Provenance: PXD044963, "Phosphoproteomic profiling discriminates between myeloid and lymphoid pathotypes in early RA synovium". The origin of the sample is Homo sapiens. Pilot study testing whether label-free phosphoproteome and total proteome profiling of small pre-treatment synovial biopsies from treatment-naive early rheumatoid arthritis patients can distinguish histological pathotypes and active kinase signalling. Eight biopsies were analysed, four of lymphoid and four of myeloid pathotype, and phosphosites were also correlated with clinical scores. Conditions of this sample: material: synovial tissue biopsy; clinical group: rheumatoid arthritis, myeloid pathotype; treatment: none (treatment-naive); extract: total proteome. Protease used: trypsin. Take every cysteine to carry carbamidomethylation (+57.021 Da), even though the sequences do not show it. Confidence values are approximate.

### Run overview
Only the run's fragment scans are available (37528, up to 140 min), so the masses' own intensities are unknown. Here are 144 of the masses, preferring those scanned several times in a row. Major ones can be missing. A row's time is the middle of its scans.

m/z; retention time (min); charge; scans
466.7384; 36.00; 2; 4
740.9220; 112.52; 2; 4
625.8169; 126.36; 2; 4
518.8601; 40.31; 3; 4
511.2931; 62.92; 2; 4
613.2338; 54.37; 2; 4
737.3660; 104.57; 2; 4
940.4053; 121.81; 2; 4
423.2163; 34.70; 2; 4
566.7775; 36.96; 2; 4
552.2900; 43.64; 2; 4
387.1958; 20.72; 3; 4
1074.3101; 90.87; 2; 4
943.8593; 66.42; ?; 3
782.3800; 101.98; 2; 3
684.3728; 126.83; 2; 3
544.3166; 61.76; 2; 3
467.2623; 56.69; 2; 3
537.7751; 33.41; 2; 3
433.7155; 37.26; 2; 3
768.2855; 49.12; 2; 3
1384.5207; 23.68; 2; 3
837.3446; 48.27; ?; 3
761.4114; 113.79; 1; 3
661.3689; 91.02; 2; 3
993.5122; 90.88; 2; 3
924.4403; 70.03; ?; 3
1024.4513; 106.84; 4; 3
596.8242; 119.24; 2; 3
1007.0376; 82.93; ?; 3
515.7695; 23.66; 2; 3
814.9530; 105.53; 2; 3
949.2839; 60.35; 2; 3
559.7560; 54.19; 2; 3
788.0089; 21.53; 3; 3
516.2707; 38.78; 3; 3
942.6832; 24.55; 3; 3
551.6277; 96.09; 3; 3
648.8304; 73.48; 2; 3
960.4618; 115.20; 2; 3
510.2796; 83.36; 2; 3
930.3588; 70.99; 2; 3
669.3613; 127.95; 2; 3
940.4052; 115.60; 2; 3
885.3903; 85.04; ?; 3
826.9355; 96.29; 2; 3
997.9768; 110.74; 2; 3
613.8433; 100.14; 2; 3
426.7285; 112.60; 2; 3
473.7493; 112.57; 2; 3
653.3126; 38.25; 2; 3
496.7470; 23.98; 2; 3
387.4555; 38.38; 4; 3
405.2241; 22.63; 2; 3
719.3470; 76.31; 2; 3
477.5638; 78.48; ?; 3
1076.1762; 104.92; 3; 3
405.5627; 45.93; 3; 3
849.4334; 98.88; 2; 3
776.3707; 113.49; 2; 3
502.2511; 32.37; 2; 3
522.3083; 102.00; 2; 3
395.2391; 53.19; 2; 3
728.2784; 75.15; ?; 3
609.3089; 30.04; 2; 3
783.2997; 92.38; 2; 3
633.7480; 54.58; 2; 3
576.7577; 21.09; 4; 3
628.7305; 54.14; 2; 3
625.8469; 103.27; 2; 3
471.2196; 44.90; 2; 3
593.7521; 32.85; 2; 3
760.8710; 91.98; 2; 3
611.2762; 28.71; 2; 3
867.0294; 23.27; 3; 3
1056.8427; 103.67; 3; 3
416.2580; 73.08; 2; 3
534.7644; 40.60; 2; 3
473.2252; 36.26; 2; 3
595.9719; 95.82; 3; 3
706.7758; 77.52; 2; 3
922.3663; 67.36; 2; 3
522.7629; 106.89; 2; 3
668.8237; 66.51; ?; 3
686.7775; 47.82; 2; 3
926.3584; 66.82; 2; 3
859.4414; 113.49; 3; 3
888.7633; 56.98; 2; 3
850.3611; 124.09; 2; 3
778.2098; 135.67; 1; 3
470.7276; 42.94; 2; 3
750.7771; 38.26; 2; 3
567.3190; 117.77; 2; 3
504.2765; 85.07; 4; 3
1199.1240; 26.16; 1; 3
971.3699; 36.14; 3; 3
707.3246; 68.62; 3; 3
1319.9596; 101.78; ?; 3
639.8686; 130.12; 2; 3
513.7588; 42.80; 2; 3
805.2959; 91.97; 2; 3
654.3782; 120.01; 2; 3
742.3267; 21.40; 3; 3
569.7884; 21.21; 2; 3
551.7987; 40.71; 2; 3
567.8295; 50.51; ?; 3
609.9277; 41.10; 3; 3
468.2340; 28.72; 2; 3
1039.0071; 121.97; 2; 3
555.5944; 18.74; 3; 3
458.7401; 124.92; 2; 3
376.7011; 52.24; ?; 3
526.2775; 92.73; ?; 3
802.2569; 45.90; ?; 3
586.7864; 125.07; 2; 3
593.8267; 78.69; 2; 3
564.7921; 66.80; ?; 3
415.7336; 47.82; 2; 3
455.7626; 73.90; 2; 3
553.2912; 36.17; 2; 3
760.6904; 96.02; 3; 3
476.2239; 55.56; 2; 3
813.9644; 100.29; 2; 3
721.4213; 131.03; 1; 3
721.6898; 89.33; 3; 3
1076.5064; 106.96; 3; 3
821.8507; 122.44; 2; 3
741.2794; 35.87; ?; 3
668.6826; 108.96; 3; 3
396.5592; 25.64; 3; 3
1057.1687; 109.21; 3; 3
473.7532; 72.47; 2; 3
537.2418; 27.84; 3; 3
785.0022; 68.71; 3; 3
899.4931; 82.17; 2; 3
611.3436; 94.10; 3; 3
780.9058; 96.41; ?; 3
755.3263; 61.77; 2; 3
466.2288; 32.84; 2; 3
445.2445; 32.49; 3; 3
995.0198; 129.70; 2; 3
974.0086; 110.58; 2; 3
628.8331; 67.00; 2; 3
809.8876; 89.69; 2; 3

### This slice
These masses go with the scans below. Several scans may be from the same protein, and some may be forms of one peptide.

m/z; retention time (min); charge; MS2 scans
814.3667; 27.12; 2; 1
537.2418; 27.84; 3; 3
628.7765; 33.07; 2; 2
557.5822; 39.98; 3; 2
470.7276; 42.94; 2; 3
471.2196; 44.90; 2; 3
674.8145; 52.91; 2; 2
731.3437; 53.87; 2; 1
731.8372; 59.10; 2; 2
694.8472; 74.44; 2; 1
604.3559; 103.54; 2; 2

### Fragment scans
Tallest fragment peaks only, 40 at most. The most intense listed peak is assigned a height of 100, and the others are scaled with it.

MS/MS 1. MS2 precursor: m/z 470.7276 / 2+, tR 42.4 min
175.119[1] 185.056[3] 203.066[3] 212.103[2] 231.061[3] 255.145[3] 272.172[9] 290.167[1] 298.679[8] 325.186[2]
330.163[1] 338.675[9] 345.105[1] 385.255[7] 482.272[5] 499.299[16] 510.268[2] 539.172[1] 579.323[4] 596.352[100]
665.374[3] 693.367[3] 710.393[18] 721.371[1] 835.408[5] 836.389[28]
Best hit: DDNPNLPR
Confidence: firm
Next best: none
Source protein: Albumin (ALB, P02768)
Assigned peaks:
y1 175.119
a2 203.066
NP internal 212.103
b2 231.061
y2-NH3 255.145
y2 272.172
y5-NH3^2 290.167
y5^2 298.679
PNL internal 325.186
b3 345.105
y3 385.255
y4-NH3 482.272
y4 499.299
b5-NH3 539.172
y5-NH3 579.323
y5 596.352
y6-NH3 693.367
y6 710.393

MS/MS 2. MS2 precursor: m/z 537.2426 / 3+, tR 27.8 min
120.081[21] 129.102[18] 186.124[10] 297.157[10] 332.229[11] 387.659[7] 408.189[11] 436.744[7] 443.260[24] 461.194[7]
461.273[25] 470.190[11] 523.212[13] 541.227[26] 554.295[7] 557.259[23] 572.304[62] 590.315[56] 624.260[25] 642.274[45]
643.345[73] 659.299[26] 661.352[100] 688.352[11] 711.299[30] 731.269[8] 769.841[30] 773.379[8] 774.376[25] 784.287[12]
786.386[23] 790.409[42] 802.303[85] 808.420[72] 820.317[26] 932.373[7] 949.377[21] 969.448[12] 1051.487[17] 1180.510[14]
Best hit: ADDKET(-h2o)CFAEEGKK
Confidence: speculative
Next best: AD(-h2o)DKETCFAEEGKK (speculative); ADD(-h2o)KETCFAEEGKK (speculative); ADDKE(-h2o)TCFAEEGKK (speculative)
The site of the modification is ambiguous.
Source protein: Albumin (ALB, P02768)
Assigned peaks under the best match:
Imm-F 120.081
y1-H2O 129.102
GK internal 186.124
y3 332.229
y4-H2O 443.260
y4 461.273
b5-H2O 541.227
y5-H2O 572.304
y5 590.315
b6-H2O 624.260
b6 642.274
y6-H2O 643.345
y6 661.352
y13^2 769.841
b7-H2O 784.287
y7-H2O 790.409
b7 802.303
y7 808.420
b8 949.377
y9 1051.487

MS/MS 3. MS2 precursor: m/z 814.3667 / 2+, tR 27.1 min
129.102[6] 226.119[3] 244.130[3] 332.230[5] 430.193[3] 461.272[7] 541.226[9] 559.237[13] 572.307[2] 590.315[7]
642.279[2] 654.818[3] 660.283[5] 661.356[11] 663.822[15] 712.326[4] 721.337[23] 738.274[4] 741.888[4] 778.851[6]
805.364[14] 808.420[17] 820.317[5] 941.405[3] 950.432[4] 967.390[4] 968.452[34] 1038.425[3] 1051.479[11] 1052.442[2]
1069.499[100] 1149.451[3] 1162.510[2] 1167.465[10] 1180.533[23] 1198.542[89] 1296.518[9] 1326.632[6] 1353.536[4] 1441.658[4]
Best hit: ADDKETCFAEEGKK
Confidence: firm
Next best: none
Source protein: Albumin (ALB, P02768)
Assigned peaks:
y1-H2O 129.102
DK internal 244.130
y3 332.230
b4 430.193
y4 461.272
b5-H2O 541.226
b5 559.237
y5-H2O 572.307
y5 590.315
b6-H2O 642.279
y11-H2O^2 654.818
b6 660.283
y6 661.356
y11^2 663.822
y12-H2O^2 712.326
y12^2 721.337
y13^2 778.851
p-H2O^2 805.364
y7 808.420
b7 820.317
b8 967.390
y8 968.452
b9 1038.425
y9 1069.499
b10-H2O 1149.451
b10 1167.465
y10-H2O 1180.533
y10 1198.542
b11 1296.518
y11 1326.632
b12 1353.536
y12 1441.658

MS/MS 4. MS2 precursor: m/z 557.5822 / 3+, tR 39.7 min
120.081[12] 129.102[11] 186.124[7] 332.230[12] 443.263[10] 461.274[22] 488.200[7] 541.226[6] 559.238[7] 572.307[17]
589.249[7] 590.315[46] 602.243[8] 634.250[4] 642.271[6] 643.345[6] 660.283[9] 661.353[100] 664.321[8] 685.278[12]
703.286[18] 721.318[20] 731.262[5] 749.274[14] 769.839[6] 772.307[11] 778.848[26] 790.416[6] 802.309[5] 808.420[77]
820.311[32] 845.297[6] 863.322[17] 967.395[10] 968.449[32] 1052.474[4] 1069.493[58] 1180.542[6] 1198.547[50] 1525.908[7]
Compared with scan 3, this peptide measures about 43.01 Da heavier. Shared peaks include scan 3's y4, y5, y6, y7, y8, y9, y10 and y13^2. Shifted by that mass: that scan's b5 to 602.243, b6 to 703.286, b7 to 863.322.
Best hit: (carb)-ADDKETCFAEEGKK
Confidence: good
Next best: none
Source protein: Albumin (ALB, P02768)
Assigned peaks:
Imm-F 120.081
y1-H2O 129.102
GK internal 186.124
y3 332.230
y4-H2O 443.263
y4 461.274
DDKE internal 488.200
y5-H2O 572.307
y5 590.315
b5 602.243
y6-H2O 643.345
y6 661.353
b6-H2O 685.278
b6 703.286
y13-H2O^2 769.839
y13^2 778.848
y7-H2O 790.416
y7 808.420
b7 863.322
y8 968.449
y9-NH3 1052.474
y9 1069.493
y10-H2O 1180.542
y10 1198.547

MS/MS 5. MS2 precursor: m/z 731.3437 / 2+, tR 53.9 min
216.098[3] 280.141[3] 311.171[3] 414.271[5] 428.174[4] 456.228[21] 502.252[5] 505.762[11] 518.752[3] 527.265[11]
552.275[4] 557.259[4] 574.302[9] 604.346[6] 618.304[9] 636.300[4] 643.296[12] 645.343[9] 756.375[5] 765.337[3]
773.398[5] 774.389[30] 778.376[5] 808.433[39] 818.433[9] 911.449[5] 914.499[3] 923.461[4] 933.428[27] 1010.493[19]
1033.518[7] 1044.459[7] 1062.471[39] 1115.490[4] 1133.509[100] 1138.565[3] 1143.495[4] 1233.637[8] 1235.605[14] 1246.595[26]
Best hit: NTIAECQACGPLK
Confidence: firm
Next best: none
Source protein: Thrombospondin-4 (THBS4, P35443)
Assigned peaks:
b2 216.098
b3-H2O 311.171
y4 414.271
y5 574.302
y6 645.343
y7-NH3 756.375
y7 773.398
y8 933.428
y9-H2O 1044.459
y9 1062.471
y10-H2O 1115.490
y10 1133.509
y11 1246.595

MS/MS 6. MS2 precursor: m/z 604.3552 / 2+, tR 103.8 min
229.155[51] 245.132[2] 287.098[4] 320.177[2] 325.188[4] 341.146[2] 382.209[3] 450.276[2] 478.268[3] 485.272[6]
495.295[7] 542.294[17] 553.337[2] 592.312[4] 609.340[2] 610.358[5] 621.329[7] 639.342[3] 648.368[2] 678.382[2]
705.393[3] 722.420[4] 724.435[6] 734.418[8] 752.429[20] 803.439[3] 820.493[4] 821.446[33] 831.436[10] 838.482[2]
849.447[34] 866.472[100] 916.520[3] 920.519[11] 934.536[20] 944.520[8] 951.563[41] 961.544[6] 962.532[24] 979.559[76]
Best hit: KEGGLGPLNIPL
Confidence: firm
Next best: none
Source protein: Peroxiredoxin-2 (PRDX2, P32119)
Assigned peaks:
y2 229.155
b7^2 320.177
PLN internal 325.188
GPLN internal 382.209
b5 485.272
b6 542.294
b7-H2O 621.329
b7 639.342
a8 724.435
b8-H2O 734.418
b8 752.429
a9 838.482
b9-NH3 849.447
b9 866.472
a10 951.563
b10-H2O 961.544
b10-NH3 962.532
b10 979.559

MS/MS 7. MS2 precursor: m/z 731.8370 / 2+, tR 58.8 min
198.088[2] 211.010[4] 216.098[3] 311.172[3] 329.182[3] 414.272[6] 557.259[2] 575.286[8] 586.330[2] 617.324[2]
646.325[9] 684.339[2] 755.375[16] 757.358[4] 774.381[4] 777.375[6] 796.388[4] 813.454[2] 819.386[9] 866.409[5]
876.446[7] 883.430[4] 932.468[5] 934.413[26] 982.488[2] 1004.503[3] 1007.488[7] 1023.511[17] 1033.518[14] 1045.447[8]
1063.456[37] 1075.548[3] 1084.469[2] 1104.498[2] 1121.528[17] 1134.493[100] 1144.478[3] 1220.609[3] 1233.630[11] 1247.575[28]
Best hit: not identified

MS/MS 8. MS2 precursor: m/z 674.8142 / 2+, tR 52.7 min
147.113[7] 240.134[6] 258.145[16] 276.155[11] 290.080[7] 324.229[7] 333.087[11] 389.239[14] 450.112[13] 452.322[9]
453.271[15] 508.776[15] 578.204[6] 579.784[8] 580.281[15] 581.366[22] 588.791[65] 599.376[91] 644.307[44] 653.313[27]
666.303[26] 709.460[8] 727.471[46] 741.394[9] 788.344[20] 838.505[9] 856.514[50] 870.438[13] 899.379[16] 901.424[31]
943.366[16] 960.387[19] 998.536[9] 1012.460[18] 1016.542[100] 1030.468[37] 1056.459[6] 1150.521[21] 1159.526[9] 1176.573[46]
Best hit: (carb)-ECCEKPLLEK
Confidence: good
Next best: none
Source protein: Albumin (ALB, P02768)
Assigned peaks:
y1 147.113
y2-H2O 258.145
y2 276.155
CE internal 290.080
PLL internal 324.229
b2 333.087
y3 389.239
CCE internal 450.112
KPLL internal 452.322
PLLE internal 453.271
y8^2 508.776
CCEK internal 578.204
y9-H2O^2 579.784
y9-NH3^2 580.281
y5-H2O 581.366
y9^2 588.791
y5 599.376
p-NH3^2 666.303
y6-H2O 709.460
y6 727.471
y7-H2O 838.505
y7 856.514
b7-NH3 943.366
b7 960.387
y8-H2O 998.536
y8 1016.542
y9 1176.573

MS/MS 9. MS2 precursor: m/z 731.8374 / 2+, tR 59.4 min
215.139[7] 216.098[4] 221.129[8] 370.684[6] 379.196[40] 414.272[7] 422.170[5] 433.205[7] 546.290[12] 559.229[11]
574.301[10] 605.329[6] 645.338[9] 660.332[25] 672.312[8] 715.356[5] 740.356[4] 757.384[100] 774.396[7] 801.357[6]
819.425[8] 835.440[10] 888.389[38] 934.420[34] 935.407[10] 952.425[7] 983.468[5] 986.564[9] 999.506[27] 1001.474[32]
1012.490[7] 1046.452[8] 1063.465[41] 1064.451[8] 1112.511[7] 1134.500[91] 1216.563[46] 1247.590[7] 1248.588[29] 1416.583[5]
Relative to scan 5, the neutral mass is about 0.99 Da heavier. The peaks in common include scan 5's b2, y4, y5 and y6. Shifted by that mass: that scan's y7 to 774.396, y8 to 934.420, y9 to 1063.465, y10 to 1134.500, y11 to 1247.590.
Best hit: NTIAECQ(deam)ACGPLK
Confidence: firm
Next best: none
Source protein: Thrombospondin-4 (THBS4, P35443)
Assigned peaks:
b2 216.098
y4 414.272
y10-NH3^2 559.229
y5 574.301
y6 645.338
y7 774.396
y8 934.420
y9-NH3 1046.452
y9 1063.465
y10 1134.500
y11 1247.590

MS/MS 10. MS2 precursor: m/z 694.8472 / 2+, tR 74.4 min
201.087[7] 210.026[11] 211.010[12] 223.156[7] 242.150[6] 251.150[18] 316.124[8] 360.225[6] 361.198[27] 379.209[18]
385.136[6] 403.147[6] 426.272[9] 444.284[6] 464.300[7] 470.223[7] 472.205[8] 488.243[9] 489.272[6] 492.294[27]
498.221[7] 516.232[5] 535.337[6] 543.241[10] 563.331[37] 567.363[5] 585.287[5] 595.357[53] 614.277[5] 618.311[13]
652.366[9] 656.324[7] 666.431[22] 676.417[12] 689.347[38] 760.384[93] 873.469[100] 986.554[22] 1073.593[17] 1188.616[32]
Best hit: AEDSLLAAEEAAAK
Confidence: firm
Next best: none
Source protein: Isoform 6 of Tropomyosin alpha-1 chain (TPM1, P09493-6)
Assigned peaks:
b2 201.087
y4 360.225
b4-H2O 385.136
b4 403.147
y5 489.272
b5-H2O 498.221
b5 516.232
y6 618.311
y7 689.347
y8 760.384
y9 873.469
y10 986.554
y11 1073.593
y12 1188.616

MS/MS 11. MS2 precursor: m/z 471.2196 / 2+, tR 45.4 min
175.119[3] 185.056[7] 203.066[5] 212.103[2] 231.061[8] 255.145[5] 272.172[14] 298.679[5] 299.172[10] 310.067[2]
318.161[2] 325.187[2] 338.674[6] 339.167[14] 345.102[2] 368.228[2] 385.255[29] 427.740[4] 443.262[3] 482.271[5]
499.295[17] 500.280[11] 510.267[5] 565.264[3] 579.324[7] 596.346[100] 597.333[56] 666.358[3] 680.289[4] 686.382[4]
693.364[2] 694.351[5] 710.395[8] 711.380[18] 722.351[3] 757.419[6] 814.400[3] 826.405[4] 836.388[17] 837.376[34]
Compared with scan 1, the neutral mass is about 0.98 Da heavier. The peaks in common include that scan's b2, b3, y1, y2 and y3. Moved by the same mass, divided by the ion's charge: that scan's y4 to 500.280, y5 to 597.333, y5^2 to 299.172, y6 to 711.380.
Best hit: DDNPN(deam)LPR
Confidence: good
Next best: DDN(deam)PNLPR (speculative)
The site of the modification is ambiguous.
Source protein: Albumin (ALB, P02768)
Assigned peaks under the best match:
y1 175.119
a2 203.066
b2 231.061
y2-NH3 255.145
y2 272.172
y5^2 299.172
b3 345.102
y3-NH3 368.228
y3 385.255
y4-H2O 482.271
y4 500.280
y5 597.333
y6-NH3 694.351
y6 711.380
y7 826.405

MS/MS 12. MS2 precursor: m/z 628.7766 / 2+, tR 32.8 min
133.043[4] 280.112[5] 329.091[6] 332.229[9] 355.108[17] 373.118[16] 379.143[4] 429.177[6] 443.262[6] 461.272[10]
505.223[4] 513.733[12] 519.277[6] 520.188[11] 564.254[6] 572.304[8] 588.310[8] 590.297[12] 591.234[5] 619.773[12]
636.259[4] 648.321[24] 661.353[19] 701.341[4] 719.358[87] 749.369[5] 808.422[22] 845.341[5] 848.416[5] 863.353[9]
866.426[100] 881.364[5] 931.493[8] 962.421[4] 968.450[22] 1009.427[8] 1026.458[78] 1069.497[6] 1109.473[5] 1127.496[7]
Best hit: none found

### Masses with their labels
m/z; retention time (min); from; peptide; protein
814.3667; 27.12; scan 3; ADDKETCFAEEGKK; ALB
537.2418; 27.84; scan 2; ADDKET(-h2o)CFAEEGKK (site uncertain); ALB
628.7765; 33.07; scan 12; unknown; -
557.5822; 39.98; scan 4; (carb)-ADDKETCFAEEGKK; ALB
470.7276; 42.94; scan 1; DDNPNLPR; ALB
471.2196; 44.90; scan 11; DDNPN(deam)LPR (site uncertain); ALB
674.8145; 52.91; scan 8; (carb)-ECCEKPLLEK; ALB
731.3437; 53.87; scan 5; NTIAECQACGPLK; THBS4
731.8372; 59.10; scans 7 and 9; NTIAECQ(deam)ACGPLK; THBS4
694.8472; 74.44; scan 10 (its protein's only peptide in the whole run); AEDSLLAAEEAAAK; TPM1 (rests on one peptide)
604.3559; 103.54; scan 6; KEGGLGPLNIPL; PRDX2

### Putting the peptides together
- Scans 1, 2, 3, 4, 8 and 11: 3 peptides of Albumin (ALB, P02768). These scans cover residues 131-138, 301-310 and 585-598 of its 609 residues.